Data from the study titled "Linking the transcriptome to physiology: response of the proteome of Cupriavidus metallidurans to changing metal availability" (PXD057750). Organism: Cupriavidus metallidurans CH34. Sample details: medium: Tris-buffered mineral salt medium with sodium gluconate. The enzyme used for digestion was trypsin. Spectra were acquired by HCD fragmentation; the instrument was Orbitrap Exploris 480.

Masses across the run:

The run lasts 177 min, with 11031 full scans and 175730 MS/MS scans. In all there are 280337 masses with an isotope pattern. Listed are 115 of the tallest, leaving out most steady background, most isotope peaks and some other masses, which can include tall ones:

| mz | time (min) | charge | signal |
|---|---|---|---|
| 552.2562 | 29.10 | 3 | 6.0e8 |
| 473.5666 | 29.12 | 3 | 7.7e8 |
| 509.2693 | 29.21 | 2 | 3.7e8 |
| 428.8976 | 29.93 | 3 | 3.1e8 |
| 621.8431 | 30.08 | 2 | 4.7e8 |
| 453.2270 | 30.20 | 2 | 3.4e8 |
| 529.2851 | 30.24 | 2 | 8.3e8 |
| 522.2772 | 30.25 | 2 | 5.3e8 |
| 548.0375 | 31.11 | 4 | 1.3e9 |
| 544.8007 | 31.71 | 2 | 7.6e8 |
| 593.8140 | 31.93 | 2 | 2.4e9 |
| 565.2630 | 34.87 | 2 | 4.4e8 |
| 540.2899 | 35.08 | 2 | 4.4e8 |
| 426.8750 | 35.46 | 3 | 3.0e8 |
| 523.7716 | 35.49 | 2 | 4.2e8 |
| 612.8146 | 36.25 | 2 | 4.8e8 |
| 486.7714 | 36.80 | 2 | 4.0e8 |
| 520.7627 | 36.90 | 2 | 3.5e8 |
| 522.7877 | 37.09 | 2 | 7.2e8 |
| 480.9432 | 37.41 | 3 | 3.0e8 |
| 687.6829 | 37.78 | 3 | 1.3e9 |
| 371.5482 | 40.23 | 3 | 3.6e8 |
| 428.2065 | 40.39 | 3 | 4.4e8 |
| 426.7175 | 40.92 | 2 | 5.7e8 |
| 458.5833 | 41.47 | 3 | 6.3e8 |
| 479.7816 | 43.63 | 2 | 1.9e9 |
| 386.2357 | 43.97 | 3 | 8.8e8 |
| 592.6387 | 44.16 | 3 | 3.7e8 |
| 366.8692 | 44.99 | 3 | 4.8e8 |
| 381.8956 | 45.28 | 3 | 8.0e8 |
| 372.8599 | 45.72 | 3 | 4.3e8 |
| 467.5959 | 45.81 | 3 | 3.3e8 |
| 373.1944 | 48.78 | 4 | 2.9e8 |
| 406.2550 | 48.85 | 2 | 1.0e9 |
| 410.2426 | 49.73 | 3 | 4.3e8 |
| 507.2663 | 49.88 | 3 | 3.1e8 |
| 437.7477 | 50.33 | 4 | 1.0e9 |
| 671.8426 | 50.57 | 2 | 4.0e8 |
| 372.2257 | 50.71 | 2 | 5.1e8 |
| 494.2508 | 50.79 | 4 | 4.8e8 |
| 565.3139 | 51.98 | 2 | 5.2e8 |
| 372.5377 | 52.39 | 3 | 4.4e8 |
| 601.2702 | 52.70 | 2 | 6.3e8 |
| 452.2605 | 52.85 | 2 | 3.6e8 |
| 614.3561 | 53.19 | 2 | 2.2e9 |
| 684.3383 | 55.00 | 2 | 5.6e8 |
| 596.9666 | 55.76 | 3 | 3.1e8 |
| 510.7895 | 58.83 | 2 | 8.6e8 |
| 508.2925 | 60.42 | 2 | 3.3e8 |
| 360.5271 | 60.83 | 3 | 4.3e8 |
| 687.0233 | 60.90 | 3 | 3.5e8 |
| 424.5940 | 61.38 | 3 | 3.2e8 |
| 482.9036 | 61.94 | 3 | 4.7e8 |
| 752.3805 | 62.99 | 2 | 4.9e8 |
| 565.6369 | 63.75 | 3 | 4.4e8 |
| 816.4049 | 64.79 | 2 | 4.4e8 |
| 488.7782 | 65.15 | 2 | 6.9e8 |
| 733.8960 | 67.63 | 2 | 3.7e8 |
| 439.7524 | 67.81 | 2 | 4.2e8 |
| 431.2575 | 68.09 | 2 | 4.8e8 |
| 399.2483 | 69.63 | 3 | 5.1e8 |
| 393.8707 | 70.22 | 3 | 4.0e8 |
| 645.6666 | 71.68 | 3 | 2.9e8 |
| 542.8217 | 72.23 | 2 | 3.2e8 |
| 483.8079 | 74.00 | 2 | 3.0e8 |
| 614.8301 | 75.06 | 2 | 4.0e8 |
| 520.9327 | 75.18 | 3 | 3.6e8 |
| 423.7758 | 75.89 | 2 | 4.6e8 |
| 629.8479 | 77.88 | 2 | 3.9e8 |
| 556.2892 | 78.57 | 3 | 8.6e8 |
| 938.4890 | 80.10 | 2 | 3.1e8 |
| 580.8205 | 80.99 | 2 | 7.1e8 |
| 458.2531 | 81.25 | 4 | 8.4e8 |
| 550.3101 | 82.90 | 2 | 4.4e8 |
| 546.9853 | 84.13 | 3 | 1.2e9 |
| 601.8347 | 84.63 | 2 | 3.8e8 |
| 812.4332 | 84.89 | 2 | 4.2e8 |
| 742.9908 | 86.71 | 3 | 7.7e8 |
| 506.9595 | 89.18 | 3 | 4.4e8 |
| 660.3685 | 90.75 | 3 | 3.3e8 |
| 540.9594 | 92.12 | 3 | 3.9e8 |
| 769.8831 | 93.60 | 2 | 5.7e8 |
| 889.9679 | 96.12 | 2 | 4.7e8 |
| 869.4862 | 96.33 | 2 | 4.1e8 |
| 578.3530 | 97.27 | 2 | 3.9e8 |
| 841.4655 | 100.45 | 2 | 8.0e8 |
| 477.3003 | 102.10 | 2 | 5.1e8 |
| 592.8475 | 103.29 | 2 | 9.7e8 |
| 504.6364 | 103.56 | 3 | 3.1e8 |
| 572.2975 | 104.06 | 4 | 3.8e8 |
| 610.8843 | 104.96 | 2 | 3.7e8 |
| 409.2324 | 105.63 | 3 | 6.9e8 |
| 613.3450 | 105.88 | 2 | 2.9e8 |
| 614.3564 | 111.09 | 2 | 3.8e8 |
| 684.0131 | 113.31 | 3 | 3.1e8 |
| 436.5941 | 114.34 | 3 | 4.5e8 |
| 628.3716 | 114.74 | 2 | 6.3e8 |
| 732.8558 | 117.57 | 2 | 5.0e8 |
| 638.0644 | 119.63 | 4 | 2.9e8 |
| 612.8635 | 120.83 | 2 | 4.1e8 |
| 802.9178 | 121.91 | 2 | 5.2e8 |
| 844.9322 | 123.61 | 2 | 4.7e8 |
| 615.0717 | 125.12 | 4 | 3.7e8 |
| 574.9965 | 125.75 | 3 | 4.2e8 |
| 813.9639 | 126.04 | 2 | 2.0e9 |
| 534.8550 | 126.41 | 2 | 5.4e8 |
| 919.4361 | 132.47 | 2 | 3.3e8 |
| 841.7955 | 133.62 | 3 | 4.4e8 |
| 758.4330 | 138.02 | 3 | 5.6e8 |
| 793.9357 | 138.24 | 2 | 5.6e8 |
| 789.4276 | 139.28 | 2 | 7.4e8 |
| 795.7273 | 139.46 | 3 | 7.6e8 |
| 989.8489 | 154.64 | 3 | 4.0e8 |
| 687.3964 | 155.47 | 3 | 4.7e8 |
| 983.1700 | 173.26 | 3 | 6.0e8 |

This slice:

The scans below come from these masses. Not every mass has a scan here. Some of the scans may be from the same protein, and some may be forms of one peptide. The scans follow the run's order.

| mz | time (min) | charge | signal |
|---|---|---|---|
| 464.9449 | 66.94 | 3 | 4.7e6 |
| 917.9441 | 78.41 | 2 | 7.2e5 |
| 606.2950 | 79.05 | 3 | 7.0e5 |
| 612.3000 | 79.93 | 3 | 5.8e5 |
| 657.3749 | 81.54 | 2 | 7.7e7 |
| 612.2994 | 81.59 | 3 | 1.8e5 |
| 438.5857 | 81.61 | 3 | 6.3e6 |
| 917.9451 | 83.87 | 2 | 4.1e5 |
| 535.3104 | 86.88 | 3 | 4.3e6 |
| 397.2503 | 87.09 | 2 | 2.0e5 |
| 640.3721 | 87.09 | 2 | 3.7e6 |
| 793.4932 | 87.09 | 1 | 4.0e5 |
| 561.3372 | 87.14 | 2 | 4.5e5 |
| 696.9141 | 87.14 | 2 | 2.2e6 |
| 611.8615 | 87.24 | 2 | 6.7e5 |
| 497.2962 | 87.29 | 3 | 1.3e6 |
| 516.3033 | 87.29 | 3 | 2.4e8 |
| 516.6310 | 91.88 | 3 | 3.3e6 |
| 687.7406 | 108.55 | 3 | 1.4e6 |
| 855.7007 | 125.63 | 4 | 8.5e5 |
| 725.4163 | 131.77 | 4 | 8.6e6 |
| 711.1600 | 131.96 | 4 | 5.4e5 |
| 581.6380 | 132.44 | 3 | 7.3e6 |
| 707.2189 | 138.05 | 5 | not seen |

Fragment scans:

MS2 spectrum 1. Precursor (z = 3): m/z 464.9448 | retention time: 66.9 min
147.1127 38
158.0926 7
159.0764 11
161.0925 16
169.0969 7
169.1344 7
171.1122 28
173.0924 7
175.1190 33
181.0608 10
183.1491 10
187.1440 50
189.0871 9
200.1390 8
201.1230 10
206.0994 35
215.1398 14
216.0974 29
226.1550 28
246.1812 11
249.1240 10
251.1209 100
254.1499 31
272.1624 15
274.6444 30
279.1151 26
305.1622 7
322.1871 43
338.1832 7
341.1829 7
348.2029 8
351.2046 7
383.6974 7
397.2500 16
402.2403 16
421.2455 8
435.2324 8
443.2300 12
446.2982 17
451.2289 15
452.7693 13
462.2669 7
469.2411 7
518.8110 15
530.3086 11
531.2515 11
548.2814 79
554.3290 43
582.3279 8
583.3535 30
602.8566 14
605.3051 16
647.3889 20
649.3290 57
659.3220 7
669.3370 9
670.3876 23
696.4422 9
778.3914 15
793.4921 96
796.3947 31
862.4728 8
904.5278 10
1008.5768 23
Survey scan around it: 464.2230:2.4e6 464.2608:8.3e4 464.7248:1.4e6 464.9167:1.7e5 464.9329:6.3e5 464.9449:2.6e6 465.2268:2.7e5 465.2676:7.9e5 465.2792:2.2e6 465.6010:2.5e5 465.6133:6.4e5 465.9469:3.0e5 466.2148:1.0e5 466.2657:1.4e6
Peptide matches:
1. LGTLSQPIHSLVK (firm)
Source protein: Large ribosomal subunit protein uL6 (rplF, Q1LI52)
Explained peaks:
- y1, 147.1127
- b2, 171.1122
- y4-NH3++, 215.1398
- y2, 246.1812
- b3-H2O, 254.1499
- b3, 272.1624
- int. IHS, 338.1832
- int. PIH, 348.2029
- y7++, 397.2500
- int. PIHS, 435.2324
- y4, 446.2982
- y8-NH3++, 452.7693
- b6-H2O, 582.3279
- y5, 583.3535
- y11-H2O++, 602.8566
- int. PIHSLV, 647.3889
- y6, 696.4422
- y7, 793.4921
- y8-NH3, 904.5278
- y9, 1008.5768

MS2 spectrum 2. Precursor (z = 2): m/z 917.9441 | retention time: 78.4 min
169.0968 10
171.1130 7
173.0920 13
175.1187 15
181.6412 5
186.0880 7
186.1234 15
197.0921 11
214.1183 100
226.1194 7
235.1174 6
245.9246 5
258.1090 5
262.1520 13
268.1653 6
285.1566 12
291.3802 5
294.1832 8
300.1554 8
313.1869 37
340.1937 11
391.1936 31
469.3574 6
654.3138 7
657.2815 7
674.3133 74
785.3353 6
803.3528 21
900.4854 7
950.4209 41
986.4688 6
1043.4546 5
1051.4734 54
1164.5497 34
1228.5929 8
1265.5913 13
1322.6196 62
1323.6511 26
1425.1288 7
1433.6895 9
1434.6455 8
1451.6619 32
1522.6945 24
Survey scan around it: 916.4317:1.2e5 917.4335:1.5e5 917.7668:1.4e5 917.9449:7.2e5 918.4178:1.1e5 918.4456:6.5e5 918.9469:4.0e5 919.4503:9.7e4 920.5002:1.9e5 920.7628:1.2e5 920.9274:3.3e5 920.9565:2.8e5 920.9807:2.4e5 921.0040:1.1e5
Peptide matches:
1. VNVAEGTLTFEPADESR (firm)
Source protein: Large ribosomal subunit protein uL6 (rplF, Q1LI52)
Explained peaks:
- int. PA, 169.0968
- int. VA, 171.1130
- y1, 175.1187
- a2, 186.1234
- b2-NH3, 197.0921
- b2, 214.1183
- int. AEG, 258.1090
- y2, 262.1520
- int. NVA, 285.1566
- int. VAE, 300.1554
- b3, 313.1869
- y3, 391.1936
- b7-NH3, 654.3138
- y6-NH3, 657.2815
- y6, 674.3133
- y7-H2O, 785.3353
- y7, 803.3528
- y8, 950.4209
- y9, 1051.4734
- y10, 1164.5497
- y11, 1265.5913
- y12, 1322.6196
- y13-NH3, 1434.6455
- y13, 1451.6619
- y14, 1522.6945

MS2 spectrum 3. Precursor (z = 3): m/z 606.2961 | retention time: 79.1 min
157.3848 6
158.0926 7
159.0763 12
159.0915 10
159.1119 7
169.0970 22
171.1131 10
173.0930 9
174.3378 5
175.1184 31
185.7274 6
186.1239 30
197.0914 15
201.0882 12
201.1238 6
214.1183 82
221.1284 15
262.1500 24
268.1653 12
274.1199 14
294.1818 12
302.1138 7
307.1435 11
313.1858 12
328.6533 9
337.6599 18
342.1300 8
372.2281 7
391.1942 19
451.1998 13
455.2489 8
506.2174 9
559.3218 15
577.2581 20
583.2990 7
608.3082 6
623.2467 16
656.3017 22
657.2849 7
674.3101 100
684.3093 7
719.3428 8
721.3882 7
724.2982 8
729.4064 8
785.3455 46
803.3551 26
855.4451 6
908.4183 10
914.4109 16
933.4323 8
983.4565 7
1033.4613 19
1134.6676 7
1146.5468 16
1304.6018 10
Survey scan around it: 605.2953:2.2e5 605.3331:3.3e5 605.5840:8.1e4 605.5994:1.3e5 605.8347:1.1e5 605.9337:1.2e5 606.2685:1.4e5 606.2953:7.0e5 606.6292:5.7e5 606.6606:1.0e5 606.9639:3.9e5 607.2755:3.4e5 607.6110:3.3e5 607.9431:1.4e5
Against scan 2, the neutral mass is about 18.01 Da lighter. Recurring here: that scan's b2, b3, y1, y2, y3, y6 and y7. Moved by the same mass: that scan's y9 to 1033.4613, y10 to 1146.5468, y12 to 1304.6018.
Peptide matches:
1. VNVAEGTLT[-18.0106]FEPADESR (fair)
2. VNVAEGTLTFE[-18.0106]PADESR (speculative)
Same sequence; the site is what is uncertain.
Source protein: Large ribosomal subunit protein uL6 (rplF, Q1LI52)
Explained peaks (first sequence):
- y1-NH3, 158.0926
- int. GT, 159.0763
- int. PA, 169.0970
- int. VA, 171.1131
- int. AE-CO, 173.0930
- y1, 175.1184
- a2, 186.1239
- b2-NH3, 197.0914
- int. AE, 201.0882
- b2, 214.1183
- y2, 262.1500
- b3, 313.1858
- y6-H2O++, 328.6533
- y6++, 337.6599
- y3, 391.1942
- y4, 506.2174
- y5, 577.2581
- y6-H2O, 656.3017
- y6-NH3, 657.2849
- y6, 674.3101
- y7-H2O, 785.3455
- y7, 803.3551
- y9, 1033.4613
- y10, 1146.5468
- y12, 1304.6018

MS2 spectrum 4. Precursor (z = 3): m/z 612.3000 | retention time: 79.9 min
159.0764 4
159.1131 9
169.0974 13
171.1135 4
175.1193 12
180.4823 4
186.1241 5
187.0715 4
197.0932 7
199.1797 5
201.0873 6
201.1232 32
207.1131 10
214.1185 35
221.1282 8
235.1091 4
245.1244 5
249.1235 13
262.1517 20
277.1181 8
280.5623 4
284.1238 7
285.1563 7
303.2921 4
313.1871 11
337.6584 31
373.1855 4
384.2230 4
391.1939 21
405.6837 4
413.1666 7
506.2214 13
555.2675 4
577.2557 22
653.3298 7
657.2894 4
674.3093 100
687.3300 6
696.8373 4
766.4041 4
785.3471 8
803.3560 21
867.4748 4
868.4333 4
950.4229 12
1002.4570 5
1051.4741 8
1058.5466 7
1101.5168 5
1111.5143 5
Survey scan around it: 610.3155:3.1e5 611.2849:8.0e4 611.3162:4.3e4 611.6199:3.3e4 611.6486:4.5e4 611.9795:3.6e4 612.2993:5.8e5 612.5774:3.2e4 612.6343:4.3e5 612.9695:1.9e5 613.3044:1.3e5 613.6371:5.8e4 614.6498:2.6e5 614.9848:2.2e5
Same neutral mass as scan 2, at another charge, but 2 min later. Shared peaks include scan 2's b3, y1, y2, y3, y6, y7, y8 and y9.
Peptide matches:
1. VNVAEGTLTFEPADESR (firm)
Source protein: Large ribosomal subunit protein uL6 (rplF, Q1LI52)
Explained peaks:
- int. GT, 159.0764
- int. PA, 169.0974
- int. VA, 171.1135
- y1, 175.1193
- a2, 186.1241
- int. EG, 187.0715
- b2-NH3, 197.0932
- int. AE, 201.0873
- b2, 214.1185
- int. TF-CO, 221.1282
- y2-NH3, 245.1244
- int. TF, 249.1235
- y2, 262.1517
- int. FE, 277.1181
- int. PAD, 284.1238
- int. NVA, 285.1563
- b3, 313.1871
- y6++, 337.6584
- y3-H2O, 373.1855
- b4, 384.2230
- y3, 391.1939
- int. EPAD, 413.1666
- y4, 506.2214
- y5, 577.2557
- b7-H2O, 653.3298
- y6-NH3, 657.2894
- y6, 674.3093
- b8-H2O, 766.4041
- y7-H2O, 785.3471
- y7, 803.3560
- b9-NH3, 868.4333
- y8, 950.4229
- y9, 1051.4741

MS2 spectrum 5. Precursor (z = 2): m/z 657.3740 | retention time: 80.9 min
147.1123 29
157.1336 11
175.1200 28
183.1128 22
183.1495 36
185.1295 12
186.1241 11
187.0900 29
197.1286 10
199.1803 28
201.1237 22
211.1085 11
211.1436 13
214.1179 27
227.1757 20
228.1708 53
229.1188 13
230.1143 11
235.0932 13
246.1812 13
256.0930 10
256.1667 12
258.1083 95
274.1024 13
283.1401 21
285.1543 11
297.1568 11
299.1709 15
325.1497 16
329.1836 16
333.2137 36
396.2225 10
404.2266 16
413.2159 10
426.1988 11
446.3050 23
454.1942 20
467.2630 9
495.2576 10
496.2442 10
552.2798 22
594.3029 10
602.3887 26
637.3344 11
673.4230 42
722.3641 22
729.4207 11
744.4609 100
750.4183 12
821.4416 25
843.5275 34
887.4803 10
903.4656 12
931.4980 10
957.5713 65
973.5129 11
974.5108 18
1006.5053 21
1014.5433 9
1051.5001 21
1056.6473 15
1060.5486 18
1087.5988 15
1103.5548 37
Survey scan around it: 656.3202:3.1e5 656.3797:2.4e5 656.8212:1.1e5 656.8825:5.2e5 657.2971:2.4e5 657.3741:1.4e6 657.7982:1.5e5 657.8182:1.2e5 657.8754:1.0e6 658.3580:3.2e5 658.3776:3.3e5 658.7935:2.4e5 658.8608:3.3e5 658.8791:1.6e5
Peptide matches:
1. GAEVNVAAGVLSVK (firm)
Source protein: Large ribosomal subunit protein uL6 (rplF, Q1LI52)
Explained peaks:
- y1, 147.1123
- y2-H2O, 228.1708
- a3, 230.1143
- y2, 246.1812
- b3, 258.1083
- int. NVA, 285.1543
- int. VAAG, 299.1709
- y3, 333.2137
- b5-NH3, 454.1942
- b6-H2O, 552.2798
- y6, 602.3887
- y7, 673.4230
- y8, 744.4609
- y9, 843.5275
- y10, 957.5713
- y11, 1056.6473

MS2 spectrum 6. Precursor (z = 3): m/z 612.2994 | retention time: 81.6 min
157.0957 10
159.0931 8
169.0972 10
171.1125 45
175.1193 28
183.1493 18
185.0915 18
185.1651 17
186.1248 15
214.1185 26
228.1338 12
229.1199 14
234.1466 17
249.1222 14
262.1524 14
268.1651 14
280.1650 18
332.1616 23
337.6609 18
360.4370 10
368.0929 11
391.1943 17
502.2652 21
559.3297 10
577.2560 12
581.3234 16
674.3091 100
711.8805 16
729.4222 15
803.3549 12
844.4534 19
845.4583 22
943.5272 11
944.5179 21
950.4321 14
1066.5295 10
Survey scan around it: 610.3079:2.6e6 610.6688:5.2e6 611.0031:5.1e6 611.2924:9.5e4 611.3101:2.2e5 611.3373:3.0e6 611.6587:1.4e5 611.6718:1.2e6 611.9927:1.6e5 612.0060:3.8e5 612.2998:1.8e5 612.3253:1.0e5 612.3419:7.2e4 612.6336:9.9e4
The same precursor as scan 4, but 2 min later. Shared peaks include scan 4's y1, y2, y3, y5, y6, y6++, y7 and y8.
Peptide matches:
1. VNVAEGTLTFEPADESR (firm)
Source protein: Large ribosomal subunit protein uL6 (rplF, Q1LI52)
Explained peaks:
- y1, 175.1193
- a2, 186.1248
- b2, 214.1185
- y2, 262.1524
- y6++, 337.6609
- y3, 391.1943
- y5, 577.2560
- y6, 674.3091
- y7, 803.3549
- y8, 950.4321

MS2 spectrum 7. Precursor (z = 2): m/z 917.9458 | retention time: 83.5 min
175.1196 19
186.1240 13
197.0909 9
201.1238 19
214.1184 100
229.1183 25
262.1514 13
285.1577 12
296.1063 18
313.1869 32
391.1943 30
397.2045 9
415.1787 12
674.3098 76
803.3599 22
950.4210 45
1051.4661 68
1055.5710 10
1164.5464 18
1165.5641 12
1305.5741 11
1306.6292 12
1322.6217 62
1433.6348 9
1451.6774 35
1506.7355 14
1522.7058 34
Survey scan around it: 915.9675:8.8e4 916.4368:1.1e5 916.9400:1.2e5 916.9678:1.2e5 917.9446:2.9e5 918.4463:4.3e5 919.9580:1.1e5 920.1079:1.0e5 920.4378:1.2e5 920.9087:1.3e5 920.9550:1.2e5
Same neutral mass as scan 6, in a different charge state, but 2 min later. Recurring here: that scan's b2, y1, y2, y3, y6, y7 and y8.
Peptide matches:
1. VNVAEGTLTFEPADESR (firm)
Source protein: Large ribosomal subunit protein uL6 (rplF, Q1LI52)
Explained peaks:
- y1, 175.1196
- a2, 186.1240
- b2-NH3, 197.0909
- b2, 214.1184
- y2, 262.1514
- int. NVA, 285.1577
- b3, 313.1869
- y3, 391.1943
- y6, 674.3098
- y7, 803.3599
- y8, 950.4210
- y9, 1051.4661
- y10, 1164.5464
- y12, 1322.6217
- y13-H2O, 1433.6348
- y13, 1451.6774
- y14, 1522.7058

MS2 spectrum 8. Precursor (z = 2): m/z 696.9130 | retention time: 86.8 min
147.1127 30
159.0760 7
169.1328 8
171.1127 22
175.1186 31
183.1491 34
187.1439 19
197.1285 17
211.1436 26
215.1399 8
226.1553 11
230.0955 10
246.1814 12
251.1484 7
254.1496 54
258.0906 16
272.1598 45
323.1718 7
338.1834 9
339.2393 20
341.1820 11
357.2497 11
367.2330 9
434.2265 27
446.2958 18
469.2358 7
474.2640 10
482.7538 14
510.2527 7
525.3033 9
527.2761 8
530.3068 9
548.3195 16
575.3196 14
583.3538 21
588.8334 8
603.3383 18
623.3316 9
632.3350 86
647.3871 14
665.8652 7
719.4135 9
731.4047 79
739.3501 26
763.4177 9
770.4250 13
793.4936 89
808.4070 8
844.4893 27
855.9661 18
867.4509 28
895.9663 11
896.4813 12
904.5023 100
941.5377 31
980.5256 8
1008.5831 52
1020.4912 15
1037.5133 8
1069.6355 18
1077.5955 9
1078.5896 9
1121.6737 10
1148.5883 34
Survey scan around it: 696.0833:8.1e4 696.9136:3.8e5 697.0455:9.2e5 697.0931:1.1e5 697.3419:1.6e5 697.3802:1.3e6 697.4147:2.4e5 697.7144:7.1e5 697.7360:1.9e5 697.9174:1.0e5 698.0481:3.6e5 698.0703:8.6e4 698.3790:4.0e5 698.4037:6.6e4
Same neutral mass as scan 1, in a different charge state, but 20 min later. Recurring here: scan 1's b2, b3, y1, y2, y4, y5, y7 and y9.
Peptide matches:
1. LGTLSQPIHSLVK (firm)
Source protein: Large ribosomal subunit protein uL6 (rplF, Q1LI52)
Explained peaks:
- y1, 147.1127
- b2, 171.1127
- y2, 246.1814
- b3-H2O, 254.1496
- b3, 272.1598
- int. IHS, 338.1834
- b4-H2O, 367.2330
- y4, 446.2958
- b9++, 474.2640
- int. PIHSL, 548.3195
- y5, 583.3538
- int. PIHSLV, 647.3871
- y7, 793.4936
- y9, 1008.5831
- y10, 1121.6737

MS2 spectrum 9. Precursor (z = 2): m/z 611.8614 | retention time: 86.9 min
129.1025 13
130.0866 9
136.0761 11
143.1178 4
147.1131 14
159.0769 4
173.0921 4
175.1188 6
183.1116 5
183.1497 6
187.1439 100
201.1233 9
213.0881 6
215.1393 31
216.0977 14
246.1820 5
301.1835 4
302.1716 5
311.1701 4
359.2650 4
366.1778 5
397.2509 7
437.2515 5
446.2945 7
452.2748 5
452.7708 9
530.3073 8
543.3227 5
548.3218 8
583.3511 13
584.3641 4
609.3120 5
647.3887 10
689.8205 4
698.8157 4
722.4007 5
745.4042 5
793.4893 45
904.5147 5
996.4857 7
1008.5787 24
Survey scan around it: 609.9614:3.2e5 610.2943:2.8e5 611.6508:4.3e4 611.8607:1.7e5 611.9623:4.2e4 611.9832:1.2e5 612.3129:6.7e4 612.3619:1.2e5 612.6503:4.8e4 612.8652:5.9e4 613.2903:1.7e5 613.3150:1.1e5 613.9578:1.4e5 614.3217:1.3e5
Compared with scan 8, the neutral mass is about 170.10 Da lighter. The peaks in common include that scan's y1, y2, y4, y5, y7 and y9.
Peptide matches:
1. TLSQPIHSLVK (firm)
Source protein: Large ribosomal subunit protein uL6 (rplF, Q1LI52)
Explained peaks:
- y1-H2O, 129.1025
- y1-NH3, 130.0866
- y1, 147.1131
- int. LS-H2O, 183.1116
- a2, 187.1439
- int. LS, 201.1233
- b2, 215.1393
- int. SQ, 216.0977
- y2, 246.1820
- b3, 302.1716
- y3, 359.2650
- y7++, 397.2509
- int. HSLV, 437.2515
- y4, 446.2945
- y8-H2O++, 452.2748
- y8-NH3++, 452.7708
- int. PIHSL, 548.3218
- y5, 583.3511
- int. PIHSLV, 647.3887
- y7, 793.4893
- y8-NH3, 904.5147
- y9, 1008.5787

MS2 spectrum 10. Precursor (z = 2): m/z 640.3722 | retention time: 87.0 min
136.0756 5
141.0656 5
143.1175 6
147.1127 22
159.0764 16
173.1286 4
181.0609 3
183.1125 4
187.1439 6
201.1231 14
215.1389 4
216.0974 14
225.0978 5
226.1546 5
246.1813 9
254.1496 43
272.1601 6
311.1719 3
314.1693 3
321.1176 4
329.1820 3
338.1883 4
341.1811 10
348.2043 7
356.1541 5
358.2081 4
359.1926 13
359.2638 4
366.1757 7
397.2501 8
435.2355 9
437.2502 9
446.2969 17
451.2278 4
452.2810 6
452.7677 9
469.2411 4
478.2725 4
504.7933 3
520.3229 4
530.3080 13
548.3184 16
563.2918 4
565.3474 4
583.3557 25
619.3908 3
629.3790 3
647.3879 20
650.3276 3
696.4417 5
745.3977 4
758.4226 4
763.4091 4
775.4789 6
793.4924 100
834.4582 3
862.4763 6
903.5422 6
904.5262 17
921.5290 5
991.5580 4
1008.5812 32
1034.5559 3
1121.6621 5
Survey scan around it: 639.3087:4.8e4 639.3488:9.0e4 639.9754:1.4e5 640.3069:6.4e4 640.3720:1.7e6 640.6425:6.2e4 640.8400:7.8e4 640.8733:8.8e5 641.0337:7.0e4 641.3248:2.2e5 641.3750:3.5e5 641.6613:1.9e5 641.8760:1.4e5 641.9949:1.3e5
Against scan 9, this peptide measures about 57.02 Da heavier. Recurring here: that scan's y1, y2, y3, y4, y5, y7, y7++ and y9. Shifted by that mass: scan 9's b2 to 272.1601 (b3 here), b3 to 359.1926 (b4 here).
Peptide matches:
1. GTLSQPIHSLVK (firm)
Source protein: Large ribosomal subunit protein uL6 (rplF, Q1LI52)
Explained peaks:
- b2-H2O, 141.0656
- y1, 147.1127
- b2, 159.0764
- int. LS-CO, 173.1286
- int. LS-H2O, 183.1125
- int. TL-CO, 187.1439
- int. LS, 201.1231
- int. TL, 215.1389
- int. SQ, 216.0974
- int. HS, 225.0978
- y2, 246.1813
- b3-H2O, 254.1496
- b3, 272.1601
- int. LSQ-H2O, 311.1719
- int. LSQ, 329.1820
- b4-H2O, 341.1811
- int. PIH, 348.2043
- b4, 359.1926
- y3, 359.2638
- y7++, 397.2501
- int. PIHS, 435.2355
- int. HSLV, 437.2502
- y4, 446.2969
- y8-NH3++, 452.7677
- b5-H2O, 469.2411
- y9++, 504.7933
- int. PIHSL, 548.3184
- y5-H2O, 565.3474
- y5, 583.3557
- int. PIHSLV, 647.3879
- y6, 696.4417
- y7-H2O, 775.4789
- y7, 793.4924
- y8-H2O, 903.5422
- y8-NH3, 904.5262
- y9-NH3, 991.5580
- y9, 1008.5812
- b10, 1034.5559
- y10, 1121.6621

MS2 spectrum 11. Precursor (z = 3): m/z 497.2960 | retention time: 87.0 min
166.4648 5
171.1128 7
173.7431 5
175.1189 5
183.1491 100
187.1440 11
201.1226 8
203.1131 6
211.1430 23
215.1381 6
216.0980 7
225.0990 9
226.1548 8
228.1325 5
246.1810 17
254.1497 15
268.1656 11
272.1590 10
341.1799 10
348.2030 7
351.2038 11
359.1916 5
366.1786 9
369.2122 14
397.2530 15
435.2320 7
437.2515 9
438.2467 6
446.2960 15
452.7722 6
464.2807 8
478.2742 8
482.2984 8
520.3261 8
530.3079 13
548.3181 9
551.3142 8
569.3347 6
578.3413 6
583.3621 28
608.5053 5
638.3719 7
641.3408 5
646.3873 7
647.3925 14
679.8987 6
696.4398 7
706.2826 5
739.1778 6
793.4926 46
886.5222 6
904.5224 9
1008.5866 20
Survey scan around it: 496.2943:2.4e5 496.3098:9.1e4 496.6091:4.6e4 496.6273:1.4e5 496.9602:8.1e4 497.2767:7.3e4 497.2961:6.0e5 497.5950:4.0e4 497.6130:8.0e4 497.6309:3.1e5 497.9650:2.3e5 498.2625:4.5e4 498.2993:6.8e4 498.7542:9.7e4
Against scan 1, the neutral mass is about 97.05 Da heavier. The peaks in common include scan 1's y2, y4, y5, y6, y7, y7++ and y9. Shifted by that mass: scan 1's b2 to 268.1656 (b3 here), b3 to 369.2122 (b4 here).
Peptide matches:
1. PLGTLSQPIHSLVK (firm)
Source protein: Large ribosomal subunit protein uL6 (rplF, Q1LI52)
Explained peaks:
- int. LG, 171.1128
- a2, 183.1491
- int. LS, 201.1226
- b2, 211.1430
- y4-NH3++, 215.1381
- int. SQ, 216.0980
- int. HS, 225.0990
- y2, 246.1810
- int. LGT-H2O, 254.1497
- b3, 268.1656
- int. LGT, 272.1590
- int. PIH, 348.2030
- b4-H2O, 351.2038
- int. GTLS, 359.1916
- b4, 369.2122
- y7++, 397.2530
- int. PIHS, 435.2320
- int. HSLV, 437.2515
- y4, 446.2960
- y8-NH3++, 452.7722
- b5-H2O, 464.2807
- b5, 482.2984
- int. PIHSL, 548.3181
- b6-H2O, 551.3142
- b6, 569.3347
- y5, 583.3621
- y6, 696.4398
- y7, 793.4926
- y8-NH3, 904.5224
- y9, 1008.5866

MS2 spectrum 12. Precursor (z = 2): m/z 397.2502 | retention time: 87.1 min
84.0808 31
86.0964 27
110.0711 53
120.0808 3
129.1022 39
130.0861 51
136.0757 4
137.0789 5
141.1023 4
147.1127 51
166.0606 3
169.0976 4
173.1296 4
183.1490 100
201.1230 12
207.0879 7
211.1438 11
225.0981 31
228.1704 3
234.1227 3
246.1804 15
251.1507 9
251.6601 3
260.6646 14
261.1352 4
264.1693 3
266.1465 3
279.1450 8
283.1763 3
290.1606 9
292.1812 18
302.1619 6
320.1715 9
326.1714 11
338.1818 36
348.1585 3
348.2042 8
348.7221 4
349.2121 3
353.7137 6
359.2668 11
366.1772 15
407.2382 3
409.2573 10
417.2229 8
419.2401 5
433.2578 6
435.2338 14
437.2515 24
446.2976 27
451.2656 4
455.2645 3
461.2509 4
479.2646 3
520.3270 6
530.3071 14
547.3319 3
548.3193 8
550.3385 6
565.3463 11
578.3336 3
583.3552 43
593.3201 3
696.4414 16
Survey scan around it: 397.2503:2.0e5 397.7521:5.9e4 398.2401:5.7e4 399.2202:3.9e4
Against scan 9, the neutral mass is about 429.22 Da lighter. The peaks in common include scan 9's y1, y2, y3, y4 and y5.
Peptide matches:
1. PIHSLVK (firm)
Source protein: Large ribosomal subunit protein uL6 (rplF, Q1LI52)
Explained peaks:
- imm. K-NH3, 84.0808
- imm. L/I, 86.0964
- imm. H, 110.0711
- y1-H2O, 129.1022
- y1-NH3, 130.0861
- y1, 147.1127
- int. SL-CO, 173.1296
- a2, 183.1490
- int. SL, 201.1230
- int. HS-H2O, 207.0879
- b2, 211.1438
- int. HS, 225.0981
- y2-H2O, 228.1704
- y2, 246.1804
- int. IH, 251.1507
- y5-H2O++, 283.1763
- y5++, 292.1812
- int. IHS-H2O, 320.1715
- int. IHS, 338.1818
- b3, 348.2042
- y6++, 348.7221
- y3, 359.2668
- a4, 407.2382
- b4-H2O, 417.2229
- b4, 435.2338
- int. HSLV, 437.2515
- y4, 446.2976
- int. IHSL, 451.2656
- a5, 520.3270
- b5-H2O, 530.3071
- b5, 548.3193
- y5-H2O, 565.3463
- y5, 583.3552
- y6, 696.4414

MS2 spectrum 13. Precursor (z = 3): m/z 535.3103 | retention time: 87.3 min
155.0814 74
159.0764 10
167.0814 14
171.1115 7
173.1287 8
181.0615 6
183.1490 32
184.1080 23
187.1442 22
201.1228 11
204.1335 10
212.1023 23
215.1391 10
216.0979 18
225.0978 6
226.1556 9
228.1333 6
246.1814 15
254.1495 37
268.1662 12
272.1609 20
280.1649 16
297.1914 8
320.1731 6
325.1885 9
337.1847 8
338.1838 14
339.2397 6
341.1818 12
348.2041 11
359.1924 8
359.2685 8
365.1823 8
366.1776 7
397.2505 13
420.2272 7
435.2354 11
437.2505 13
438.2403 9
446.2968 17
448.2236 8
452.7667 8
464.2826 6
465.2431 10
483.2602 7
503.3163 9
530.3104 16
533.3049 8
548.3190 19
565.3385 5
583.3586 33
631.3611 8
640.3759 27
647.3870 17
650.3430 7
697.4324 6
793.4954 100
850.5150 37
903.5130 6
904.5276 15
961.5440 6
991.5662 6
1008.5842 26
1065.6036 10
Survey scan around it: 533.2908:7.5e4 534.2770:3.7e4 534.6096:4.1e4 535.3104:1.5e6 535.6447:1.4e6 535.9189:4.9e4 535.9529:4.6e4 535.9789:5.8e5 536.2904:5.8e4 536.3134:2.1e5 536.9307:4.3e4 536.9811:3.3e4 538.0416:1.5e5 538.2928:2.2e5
Peptide matches: no reliable match

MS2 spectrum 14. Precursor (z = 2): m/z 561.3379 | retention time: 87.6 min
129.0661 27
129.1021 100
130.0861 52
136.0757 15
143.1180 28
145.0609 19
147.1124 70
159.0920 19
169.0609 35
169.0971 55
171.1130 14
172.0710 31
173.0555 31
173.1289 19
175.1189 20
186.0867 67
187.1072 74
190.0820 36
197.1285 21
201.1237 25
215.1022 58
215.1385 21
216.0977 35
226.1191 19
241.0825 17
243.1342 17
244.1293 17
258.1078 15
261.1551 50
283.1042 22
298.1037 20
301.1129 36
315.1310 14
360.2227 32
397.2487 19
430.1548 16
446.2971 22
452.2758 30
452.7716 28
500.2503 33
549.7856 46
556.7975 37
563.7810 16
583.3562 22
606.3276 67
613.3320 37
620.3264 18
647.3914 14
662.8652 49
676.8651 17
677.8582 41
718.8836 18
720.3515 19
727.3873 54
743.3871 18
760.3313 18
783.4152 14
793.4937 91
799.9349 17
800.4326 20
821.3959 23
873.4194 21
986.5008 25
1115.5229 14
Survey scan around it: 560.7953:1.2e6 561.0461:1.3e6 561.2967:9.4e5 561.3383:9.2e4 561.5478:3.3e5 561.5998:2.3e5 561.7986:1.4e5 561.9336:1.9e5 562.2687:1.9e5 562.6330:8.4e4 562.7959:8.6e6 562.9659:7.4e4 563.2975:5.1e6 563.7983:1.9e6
Relative to scan 9, this peptide measures about 101.05 Da lighter. The peaks in common include scan 9's y1, y4, y5, y7 and y7++. Shifted by that mass: that scan's b3 to 201.1237 (b2 here).
Peptide matches:
1. LSQPIHSLVK (firm)
Source protein: Large ribosomal subunit protein uL6 (rplF, Q1LI52)
Explained peaks:
- y1-H2O, 129.1021
- y1-NH3, 130.0861
- y1, 147.1124
- a2, 173.1289
- b2, 201.1237
- y7++, 397.2487
- y4, 446.2971
- y8-H2O++, 452.2758
- y8-NH3++, 452.7716
- y5, 583.3562
- y7, 793.4937

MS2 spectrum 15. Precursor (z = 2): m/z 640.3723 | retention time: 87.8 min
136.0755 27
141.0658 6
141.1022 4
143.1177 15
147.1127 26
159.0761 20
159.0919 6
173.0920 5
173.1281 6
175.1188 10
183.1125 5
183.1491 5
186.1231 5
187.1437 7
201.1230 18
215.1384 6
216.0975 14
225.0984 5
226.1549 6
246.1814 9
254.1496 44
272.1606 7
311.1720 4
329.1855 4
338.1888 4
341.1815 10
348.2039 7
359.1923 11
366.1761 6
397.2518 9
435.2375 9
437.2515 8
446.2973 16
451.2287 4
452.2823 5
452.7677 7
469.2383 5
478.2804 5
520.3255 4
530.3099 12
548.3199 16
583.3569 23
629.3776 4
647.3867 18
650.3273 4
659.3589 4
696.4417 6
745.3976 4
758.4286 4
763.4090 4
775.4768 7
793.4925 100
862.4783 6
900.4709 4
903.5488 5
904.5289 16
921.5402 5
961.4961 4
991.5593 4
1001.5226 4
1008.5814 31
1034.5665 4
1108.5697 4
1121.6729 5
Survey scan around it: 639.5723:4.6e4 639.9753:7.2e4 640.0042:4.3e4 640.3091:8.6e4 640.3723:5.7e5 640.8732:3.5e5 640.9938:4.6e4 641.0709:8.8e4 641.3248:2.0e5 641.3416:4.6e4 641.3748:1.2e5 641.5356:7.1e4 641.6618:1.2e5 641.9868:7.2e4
Same precursor as scan 10. Shared peaks include scan 10's y2, y4, y5, y6, y7, y7++, y9 and y10.
Peptide matches:
1. GTLSQPIHSLVK (firm)
Source protein: Large ribosomal subunit protein uL6 (rplF, Q1LI52)
Explained peaks:
- b2-H2O, 141.0658
- y1, 147.1127
- b2, 159.0761
- int. LS-CO, 173.1281
- int. LS-H2O, 183.1125
- int. TL-CO, 187.1437
- int. LS, 201.1230
- int. TL, 215.1384
- int. SQ, 216.0975
- int. HS, 225.0984
- y2, 246.1814
- b3-H2O, 254.1496
- b3, 272.1606
- b4-H2O, 341.1815
- int. PIH, 348.2039
- b4, 359.1923
- y7++, 397.2518
- int. PIHS, 435.2375
- int. HSLV, 437.2515
- y4, 446.2973
- y8-NH3++, 452.7677
- b5-H2O, 469.2383
- int. PIHSL, 548.3199
- y5, 583.3569
- int. PIHSLV, 647.3867
- y6, 696.4417
- y7-H2O, 775.4768
- y7, 793.4925
- y8-H2O, 903.5488
- y8-NH3, 904.5289
- y9-NH3, 991.5593
- y9, 1008.5814
- b10, 1034.5665
- y10, 1121.6729

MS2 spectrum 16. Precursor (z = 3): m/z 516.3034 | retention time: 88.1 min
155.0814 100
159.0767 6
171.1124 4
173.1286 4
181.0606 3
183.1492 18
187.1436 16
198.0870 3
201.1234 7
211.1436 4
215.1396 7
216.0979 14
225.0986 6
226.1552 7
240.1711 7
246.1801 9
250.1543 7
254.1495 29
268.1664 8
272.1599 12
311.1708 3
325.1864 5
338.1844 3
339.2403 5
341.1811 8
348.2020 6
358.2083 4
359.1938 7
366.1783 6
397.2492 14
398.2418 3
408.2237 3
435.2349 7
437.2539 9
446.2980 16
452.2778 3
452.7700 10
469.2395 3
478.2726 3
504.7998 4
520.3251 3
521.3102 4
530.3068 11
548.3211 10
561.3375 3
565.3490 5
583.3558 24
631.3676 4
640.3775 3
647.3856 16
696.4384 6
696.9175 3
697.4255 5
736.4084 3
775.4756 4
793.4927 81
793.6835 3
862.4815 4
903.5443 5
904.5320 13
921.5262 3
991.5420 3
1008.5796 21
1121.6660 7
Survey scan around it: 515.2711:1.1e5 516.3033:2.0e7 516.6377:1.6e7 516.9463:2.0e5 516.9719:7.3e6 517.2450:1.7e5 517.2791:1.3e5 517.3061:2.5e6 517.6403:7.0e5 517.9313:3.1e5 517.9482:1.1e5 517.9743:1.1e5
Compared with scan 11, the neutral mass is about 57.02 Da heavier. The two peak together, so the shorter may have broken off the longer in the ion source. The peaks in common include that scan's y2, y4, y5, y6, y7, y7++ and y9. Moved by the same mass: scan 11's b2 to 268.1664 (b3 here), b3 to 325.1864 (b4 here).
Peptide matches:
1. GPLGTLSQPIHSLVK (firm)
Source protein: Large ribosomal subunit protein uL6 (rplF, Q1LI52)
Explained peaks:
- b2, 155.0814
- int. GT, 159.0767
- int. LG, 171.1124
- int. LS-CO, 173.1286
- int. PL-CO, 183.1492
- int. SQ-H2O, 198.0870
- int. LS, 201.1234
- int. PL, 211.1436
- y4-NH3++, 215.1396
- int. SQ, 216.0979
- int. HS, 225.0986
- a3, 240.1711
- y2, 246.1801
- b3-H2O, 250.1543
- int. LGT-H2O, 254.1495
- b3, 268.1664
- int. LGT, 272.1599
- b4, 325.1864
- int. IHS, 338.1844
- int. PIH, 348.2020
- int. GTLS, 359.1938
- y7++, 397.2492
- b5-H2O, 408.2237
- int. PIHS, 435.2349
- int. HSLV, 437.2539
- y4, 446.2980
- y8-H2O++, 452.2778
- y8-NH3++, 452.7700
- y9++, 504.7998
- b6-H2O, 521.3102
- int. PIHSL, 548.3211
- y10++, 561.3375
- y5-H2O, 565.3490
- y5, 583.3558
- y12-H2O++, 631.3676
- y12++, 640.3775
- int. PIHSLV, 647.3856
- y6, 696.4384
- y13++, 696.9175
- y13++ isotope, 697.4255
- b8-H2O, 736.4084
- y7-H2O, 775.4756
- y7, 793.4927
- y8-H2O, 903.5443
- y8-NH3, 904.5320
- y9, 1008.5796
- y10, 1121.6660

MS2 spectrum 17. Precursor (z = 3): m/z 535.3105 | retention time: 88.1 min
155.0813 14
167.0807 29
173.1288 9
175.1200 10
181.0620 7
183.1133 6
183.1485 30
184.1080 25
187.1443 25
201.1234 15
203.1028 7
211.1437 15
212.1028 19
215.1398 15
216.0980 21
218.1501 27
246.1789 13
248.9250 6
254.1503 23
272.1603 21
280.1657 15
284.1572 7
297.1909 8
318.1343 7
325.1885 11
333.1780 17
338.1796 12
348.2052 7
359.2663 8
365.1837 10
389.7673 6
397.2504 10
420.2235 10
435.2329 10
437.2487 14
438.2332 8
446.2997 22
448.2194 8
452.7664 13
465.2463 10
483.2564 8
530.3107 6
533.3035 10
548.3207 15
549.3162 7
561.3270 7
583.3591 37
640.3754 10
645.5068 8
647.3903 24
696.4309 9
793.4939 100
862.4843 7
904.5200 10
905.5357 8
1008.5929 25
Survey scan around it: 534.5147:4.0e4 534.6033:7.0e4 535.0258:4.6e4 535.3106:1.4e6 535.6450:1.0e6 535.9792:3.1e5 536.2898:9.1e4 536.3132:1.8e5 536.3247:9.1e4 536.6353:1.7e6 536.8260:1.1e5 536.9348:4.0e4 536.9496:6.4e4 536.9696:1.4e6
Against scan 16, this peptide measures about 57.02 Da heavier. Shared peaks include that scan's y4, y5, y6, y7, y7++, y9, y10++ and y12++. Shifted by that mass: scan 16's b2 to 212.1028, b3 to 325.1885.
Peptide matches:
1. [+57.0215]-GPLGTLSQPIHSLVK (fair)
Source protein: Large ribosomal subunit protein uL6 (rplF, Q1LI52), if the peptide is right
Explained peaks:
- int. LS-CO, 173.1288
- int. LS-H2O, 183.1133
- int. PL-CO, 183.1485
- a2, 184.1080
- int. LS, 201.1234
- int. PL, 211.1437
- b2, 212.1028
- y4-NH3++, 215.1398
- int. SQ, 216.0980
- y2, 246.1789
- int. LGT-H2O, 254.1503
- int. LGT, 272.1603
- a3, 297.1909
- b3, 325.1885
- int. PIH, 348.2052
- y3, 359.2663
- y7++, 397.2504
- int. PIHS, 435.2329
- int. HSLV, 437.2487
- y4, 446.2997
- y8-NH3++, 452.7664
- b5-H2O, 465.2463
- b5, 483.2564
- int. PIHSL, 548.3207
- y10++, 561.3270
- y5, 583.3591
- y12++, 640.3754
- int. PIHSLV, 647.3903
- y6, 696.4309
- y7, 793.4939
- y8-NH3, 904.5200
- y9, 1008.5929

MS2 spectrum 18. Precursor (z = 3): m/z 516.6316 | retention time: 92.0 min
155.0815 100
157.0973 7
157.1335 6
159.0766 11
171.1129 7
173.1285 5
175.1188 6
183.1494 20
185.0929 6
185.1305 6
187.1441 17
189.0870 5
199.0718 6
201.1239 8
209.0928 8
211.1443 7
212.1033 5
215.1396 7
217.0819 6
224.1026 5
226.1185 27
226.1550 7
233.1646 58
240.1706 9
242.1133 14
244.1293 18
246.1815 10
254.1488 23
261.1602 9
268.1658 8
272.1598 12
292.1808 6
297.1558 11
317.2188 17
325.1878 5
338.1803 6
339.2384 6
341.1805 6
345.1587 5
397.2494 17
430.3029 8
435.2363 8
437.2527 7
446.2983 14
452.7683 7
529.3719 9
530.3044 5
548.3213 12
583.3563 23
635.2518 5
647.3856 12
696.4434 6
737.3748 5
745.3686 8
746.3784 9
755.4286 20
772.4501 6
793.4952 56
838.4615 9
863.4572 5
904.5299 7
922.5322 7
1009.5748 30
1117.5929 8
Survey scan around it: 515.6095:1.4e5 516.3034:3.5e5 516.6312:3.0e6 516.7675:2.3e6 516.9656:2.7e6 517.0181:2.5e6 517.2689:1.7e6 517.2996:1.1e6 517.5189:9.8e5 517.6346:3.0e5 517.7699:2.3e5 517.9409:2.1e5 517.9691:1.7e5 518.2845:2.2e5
Against scan 16, the neutral mass is about 0.98 Da heavier. Recurring here: that scan's b3, b4, y2, y4, y5, y6, y7 and y7++. Shifted by that mass: scan 16's y9 to 1009.5748.
Peptide matches:
1. GPLGTLSQ[+0.9840]PIHSLVK (firm)
Source protein: Large ribosomal subunit protein uL6 (rplF, Q1LI52)
Explained peaks:
- b2, 155.0815
- y4-NH3++, 215.1396
- a3, 240.1706
- y2, 246.1815
- int. LGT-H2O, 254.1488
- b3, 268.1658
- int. LGT, 272.1598
- y5++, 292.1808
- b4, 325.1878
- int. IHS, 338.1803
- y7++, 397.2494
- int. PIHS, 435.2363
- int. HSLV, 437.2527
- y4, 446.2983
- y8-H2O++, 452.7683
- int. PIHSL, 548.3213
- y5, 583.3563
- int. PIHSLV, 647.3856
- y6, 696.4434
- y7, 793.4952
- y8-H2O, 904.5299
- y8, 922.5322
- y9, 1009.5748

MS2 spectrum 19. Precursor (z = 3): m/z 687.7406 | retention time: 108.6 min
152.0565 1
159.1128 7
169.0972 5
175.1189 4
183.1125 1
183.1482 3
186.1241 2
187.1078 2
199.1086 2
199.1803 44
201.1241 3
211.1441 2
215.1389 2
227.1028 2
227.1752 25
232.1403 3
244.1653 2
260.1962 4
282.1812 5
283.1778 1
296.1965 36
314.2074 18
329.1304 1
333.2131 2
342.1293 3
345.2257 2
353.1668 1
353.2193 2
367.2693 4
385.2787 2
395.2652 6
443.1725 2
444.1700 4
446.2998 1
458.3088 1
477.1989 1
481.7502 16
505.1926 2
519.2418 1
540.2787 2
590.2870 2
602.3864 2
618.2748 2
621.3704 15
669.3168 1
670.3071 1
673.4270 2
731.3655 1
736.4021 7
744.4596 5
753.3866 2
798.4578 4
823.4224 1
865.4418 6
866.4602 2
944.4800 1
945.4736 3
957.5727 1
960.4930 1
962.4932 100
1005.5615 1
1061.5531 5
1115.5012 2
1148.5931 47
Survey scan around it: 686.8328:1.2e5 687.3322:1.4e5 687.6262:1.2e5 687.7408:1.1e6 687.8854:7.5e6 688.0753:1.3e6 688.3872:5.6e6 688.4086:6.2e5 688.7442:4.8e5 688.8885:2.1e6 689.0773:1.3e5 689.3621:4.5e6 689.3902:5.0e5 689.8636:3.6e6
Peptide matches:
1. APIALPK[+57.0215]GAEVNVAAGVLSVK (speculative)
Source protein: Large ribosomal subunit protein uL6 (rplF, Q1LI52), if the peptide is right
Explained peaks:
- b2, 169.0972
- y4-NH3++, 215.1389
- b3, 282.1812
- y3, 333.2131
- b4, 353.2193
- y4, 446.2998
- y6, 602.3864
- y7, 673.4270
- y8, 744.4596
- y16++, 798.4578
- y10, 957.5727
- b10, 1005.5615

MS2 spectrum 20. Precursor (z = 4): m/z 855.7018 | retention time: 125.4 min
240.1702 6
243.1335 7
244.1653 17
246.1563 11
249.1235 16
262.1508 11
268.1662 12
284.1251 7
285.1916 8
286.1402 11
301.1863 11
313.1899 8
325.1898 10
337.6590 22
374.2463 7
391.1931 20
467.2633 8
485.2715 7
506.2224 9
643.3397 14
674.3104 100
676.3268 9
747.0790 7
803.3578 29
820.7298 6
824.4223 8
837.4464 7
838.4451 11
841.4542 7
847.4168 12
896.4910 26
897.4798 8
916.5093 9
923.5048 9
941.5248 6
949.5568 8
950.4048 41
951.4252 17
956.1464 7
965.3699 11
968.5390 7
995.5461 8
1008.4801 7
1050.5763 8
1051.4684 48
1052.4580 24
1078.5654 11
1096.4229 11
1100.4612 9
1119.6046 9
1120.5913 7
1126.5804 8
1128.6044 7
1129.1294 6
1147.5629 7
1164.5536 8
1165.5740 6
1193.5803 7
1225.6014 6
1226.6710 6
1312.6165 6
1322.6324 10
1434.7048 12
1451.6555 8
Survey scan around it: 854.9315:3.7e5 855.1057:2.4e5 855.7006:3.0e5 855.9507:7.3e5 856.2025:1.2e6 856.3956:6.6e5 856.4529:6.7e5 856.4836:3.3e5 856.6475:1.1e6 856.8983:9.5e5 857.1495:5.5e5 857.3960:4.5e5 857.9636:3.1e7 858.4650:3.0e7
Peptide matches:
1. GPLGTLSQPIHSLVK[+57.0215]VNVAEGTLTFEPADESR (speculative)
2. GPLGTLSQPIH[+57.0215]SLVKVNVAEGTLTFEPADESR (speculative)
Same sequence; the site is what is uncertain.
Source protein: Large ribosomal subunit protein uL6 (rplF, Q1LI52), if the peptide is right
Explained peaks (first sequence):
- a3, 240.1702
- int. TF, 249.1235
- y2, 262.1508
- b3, 268.1662
- int. PAD, 284.1251
- int. VK[+57.0215], 285.1916
- int. VNV, 313.1899
- b4, 325.1898
- y6++, 337.6590
- y3, 391.1931
- y4, 506.2224
- y6, 674.3104
- y7, 803.3578
- b18++, 949.5568
- y8, 950.4048
- y9, 1051.4684
- b22-H2O++, 1119.6046
- b22++, 1128.6044
- y10, 1164.5536
- b24-H2O++, 1226.6710
- y12, 1322.6324
- y13, 1451.6555

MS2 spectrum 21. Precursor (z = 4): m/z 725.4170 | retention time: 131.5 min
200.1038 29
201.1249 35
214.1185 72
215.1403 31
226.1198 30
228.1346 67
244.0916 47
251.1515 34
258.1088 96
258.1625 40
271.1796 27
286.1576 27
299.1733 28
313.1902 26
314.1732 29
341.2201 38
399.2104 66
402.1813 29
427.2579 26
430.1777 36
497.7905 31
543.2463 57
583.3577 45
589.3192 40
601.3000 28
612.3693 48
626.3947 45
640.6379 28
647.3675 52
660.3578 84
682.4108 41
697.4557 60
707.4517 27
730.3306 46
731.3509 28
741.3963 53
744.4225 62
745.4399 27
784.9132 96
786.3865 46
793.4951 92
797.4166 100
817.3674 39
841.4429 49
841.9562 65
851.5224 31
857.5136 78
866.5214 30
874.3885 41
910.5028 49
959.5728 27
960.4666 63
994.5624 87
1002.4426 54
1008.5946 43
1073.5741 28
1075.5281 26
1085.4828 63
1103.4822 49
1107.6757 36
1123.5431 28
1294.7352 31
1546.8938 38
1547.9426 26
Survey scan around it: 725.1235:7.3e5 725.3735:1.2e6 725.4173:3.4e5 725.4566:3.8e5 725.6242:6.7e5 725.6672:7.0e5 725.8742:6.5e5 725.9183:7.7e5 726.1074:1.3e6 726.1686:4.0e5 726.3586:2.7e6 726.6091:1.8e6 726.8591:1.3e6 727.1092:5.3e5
Peptide matches:
1. GAEVNVAAGVLSVK[+57.0215]GPLGTLSQPIHSLVK (tentative)
Source protein: Large ribosomal subunit protein uL6 (rplF, Q1LI52), if the peptide is right
Explained peaks:
- y4-NH3++, 215.1403
- b3, 258.1088
- y12+++, 427.2579
- y5, 583.3577
- y14++, 745.4399
- y7, 793.4951
- y16-H2O++, 857.5136
- y16++, 866.5214
- y18++, 959.5728
- y9, 1008.5946
- y15, 1546.8938

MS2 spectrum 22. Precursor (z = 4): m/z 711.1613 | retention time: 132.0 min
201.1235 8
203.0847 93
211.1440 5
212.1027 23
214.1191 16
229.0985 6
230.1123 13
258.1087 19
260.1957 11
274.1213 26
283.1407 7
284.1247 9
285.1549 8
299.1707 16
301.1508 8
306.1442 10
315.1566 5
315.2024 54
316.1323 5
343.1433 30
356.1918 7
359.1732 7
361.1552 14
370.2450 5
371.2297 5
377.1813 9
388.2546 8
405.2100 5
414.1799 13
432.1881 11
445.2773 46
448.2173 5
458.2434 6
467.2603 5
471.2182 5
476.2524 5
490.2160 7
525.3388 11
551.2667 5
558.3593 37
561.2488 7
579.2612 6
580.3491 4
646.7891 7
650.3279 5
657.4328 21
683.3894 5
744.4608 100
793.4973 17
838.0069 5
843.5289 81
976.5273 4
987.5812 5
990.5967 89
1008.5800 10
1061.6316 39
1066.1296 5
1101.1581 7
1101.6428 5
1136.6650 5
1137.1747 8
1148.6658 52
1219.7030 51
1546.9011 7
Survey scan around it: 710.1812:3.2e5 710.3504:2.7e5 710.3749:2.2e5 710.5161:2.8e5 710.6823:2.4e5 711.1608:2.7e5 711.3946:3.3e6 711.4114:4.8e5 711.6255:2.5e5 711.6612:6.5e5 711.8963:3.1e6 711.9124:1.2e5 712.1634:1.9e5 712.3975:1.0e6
Peptide matches:
1. GAEVNVAAGVLSVKGPLGTLSQPIHSLVK (good)
Source protein: Large ribosomal subunit protein uL6 (rplF, Q1LI52)
Explained peaks:
- a3, 230.1123
- b3, 258.1087
- b5, 471.2182
- y7, 793.4973
- y16++, 838.0069
- y19++, 987.5812
- y9, 1008.5800
- y22++, 1101.1581
- y23++, 1136.6650
- y23++ isotope, 1137.1747
- y15, 1546.9011
Likely interfering peptide: AMASAFVSVLGQLK, charge 2, m/z 711.39; its peaks: b2 203.0847, y2 260.1957, b3 274.1213, b4 361.1552, y3 388.2546, b5 432.1881, y4 445.2773, y5 558.3593, b6 579.2612, y6 657.4328, y7 744.4608, y8 843.5289, y9 990.5967, y10 1061.6316, y11 1148.6658, y12 1219.7030

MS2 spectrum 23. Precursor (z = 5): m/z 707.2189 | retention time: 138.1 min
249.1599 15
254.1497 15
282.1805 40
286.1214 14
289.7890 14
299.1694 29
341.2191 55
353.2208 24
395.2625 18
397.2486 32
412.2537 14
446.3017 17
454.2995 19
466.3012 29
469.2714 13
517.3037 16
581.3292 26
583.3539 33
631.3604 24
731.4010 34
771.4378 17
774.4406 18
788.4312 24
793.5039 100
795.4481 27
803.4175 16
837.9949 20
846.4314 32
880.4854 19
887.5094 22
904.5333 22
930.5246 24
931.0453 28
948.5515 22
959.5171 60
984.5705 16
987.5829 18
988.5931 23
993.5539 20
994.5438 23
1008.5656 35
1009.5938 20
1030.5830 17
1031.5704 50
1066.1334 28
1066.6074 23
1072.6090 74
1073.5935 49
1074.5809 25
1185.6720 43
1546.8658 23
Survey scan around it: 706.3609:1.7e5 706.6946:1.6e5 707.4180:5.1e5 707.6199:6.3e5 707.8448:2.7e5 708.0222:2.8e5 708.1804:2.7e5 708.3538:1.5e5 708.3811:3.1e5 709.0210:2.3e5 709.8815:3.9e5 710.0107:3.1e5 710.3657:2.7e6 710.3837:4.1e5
Compared with scan 22, this peptide measures about 690.44 Da heavier. The peaks in common include that scan's y7, y9, y16++ and y19++. Moved by the same mass: scan 22's b3 to 948.5515 (b10 here).
Peptide matches:
1. APIALPKGAEVNVAAGVLSVKGPLGTLSQPIHSLVK (good)
Source protein: Large ribosomal subunit protein uL6 (rplF, Q1LI52)
Explained peaks:
- b3, 282.1805
- int. VAAG, 299.1694
- b4, 353.2208
- int. PIAL, 395.2625
- y7++, 397.2486
- y4, 446.3017
- b5, 466.3012
- b12++, 581.3292
- y5, 583.3539
- y12-H2O++, 631.3604
- b17-NH3++, 771.4378
- y7, 793.5039
- y16++, 837.9949
- y8-NH3, 904.5333
- b10-H2O, 930.5246
- y18++, 931.0453
- b10, 948.5515
- b21-H2O++, 984.5705
- y19++, 987.5829
- y9, 1008.5656
- b11-NH3, 1030.5830
- y15, 1546.8658
Likely interfering peptide: NILLIDDVLATGR, charge 2, m/z 706.91; its peaks: b3 341.2191, b4 454.2995, y5 517.3037, y7 731.4010, y8 846.4314, y9 959.5171, b9 1009.5938, y11 1185.6720

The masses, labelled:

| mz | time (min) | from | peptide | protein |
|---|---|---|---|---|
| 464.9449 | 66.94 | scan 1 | LGTLSQPIHSLVK | rplF |
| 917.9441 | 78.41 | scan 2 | VNVAEGTLTFEPADESR | rplF |
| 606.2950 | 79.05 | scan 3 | VNVAEGTLT[-18.0106]FEPADESR (site uncertain) | rplF |
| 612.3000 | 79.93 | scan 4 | VNVAEGTLTFEPADESR | rplF |
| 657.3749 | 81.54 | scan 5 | GAEVNVAAGVLSVK | rplF |
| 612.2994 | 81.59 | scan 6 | VNVAEGTLTFEPADESR | rplF |
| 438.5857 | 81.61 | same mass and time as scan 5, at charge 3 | GAEVNVAAGVLSVK | rplF |
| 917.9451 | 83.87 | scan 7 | VNVAEGTLTFEPADESR | rplF |
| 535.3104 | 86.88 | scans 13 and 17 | [+57.0215]-GPLGTLSQPIHSLVK (uncertain) | rplF, if the peptide is right |
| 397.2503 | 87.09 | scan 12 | PIHSLVK | rplF |
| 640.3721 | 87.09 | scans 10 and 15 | GTLSQPIHSLVK | rplF |
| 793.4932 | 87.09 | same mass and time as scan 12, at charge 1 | PIHSLVK | rplF |
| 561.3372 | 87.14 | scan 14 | LSQPIHSLVK | rplF |
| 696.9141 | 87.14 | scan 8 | LGTLSQPIHSLVK | rplF |
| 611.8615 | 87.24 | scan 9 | TLSQPIHSLVK | rplF |
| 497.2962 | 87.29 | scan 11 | PLGTLSQPIHSLVK | rplF |
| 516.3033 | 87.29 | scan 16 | GPLGTLSQPIHSLVK | rplF |
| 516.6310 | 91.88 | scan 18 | GPLGTLSQ[+0.9840]PIHSLVK | rplF |
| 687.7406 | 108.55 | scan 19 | APIALPK[+57.0215]GAEVNVAAGVLSVK (only a guess) | rplF, if the peptide is right |
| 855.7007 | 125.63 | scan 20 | GPLGTLSQPIHSLVK[+57.0215]VNVAEGTLTFEPADESR (only a guess) | rplF, if the peptide is right |
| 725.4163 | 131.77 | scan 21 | GAEVNVAAGVLSVK[+57.0215]GPLGTLSQPIHSLVK (only a guess) | rplF, if the peptide is right |
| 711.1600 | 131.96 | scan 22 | GAEVNVAAGVLSVKGPLGTLSQPIHSLVK | rplF |
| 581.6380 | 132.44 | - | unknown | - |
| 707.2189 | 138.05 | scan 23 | APIALPKGAEVNVAAGVLSVKGPLGTLSQPIHSLVK | rplF |

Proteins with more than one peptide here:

- Scans 1, 2, 3, 4, 5, 6, 7, 8, 9, 10, 11, 12, 14, 15, 16, 18, 22 and 23: 11 peptides of Large ribosomal subunit protein uL6 (rplF, Q1LI52). These scans cover residues 7-59 of its 177 residues. Scans 17, 19, 20 and 21 may belong here too.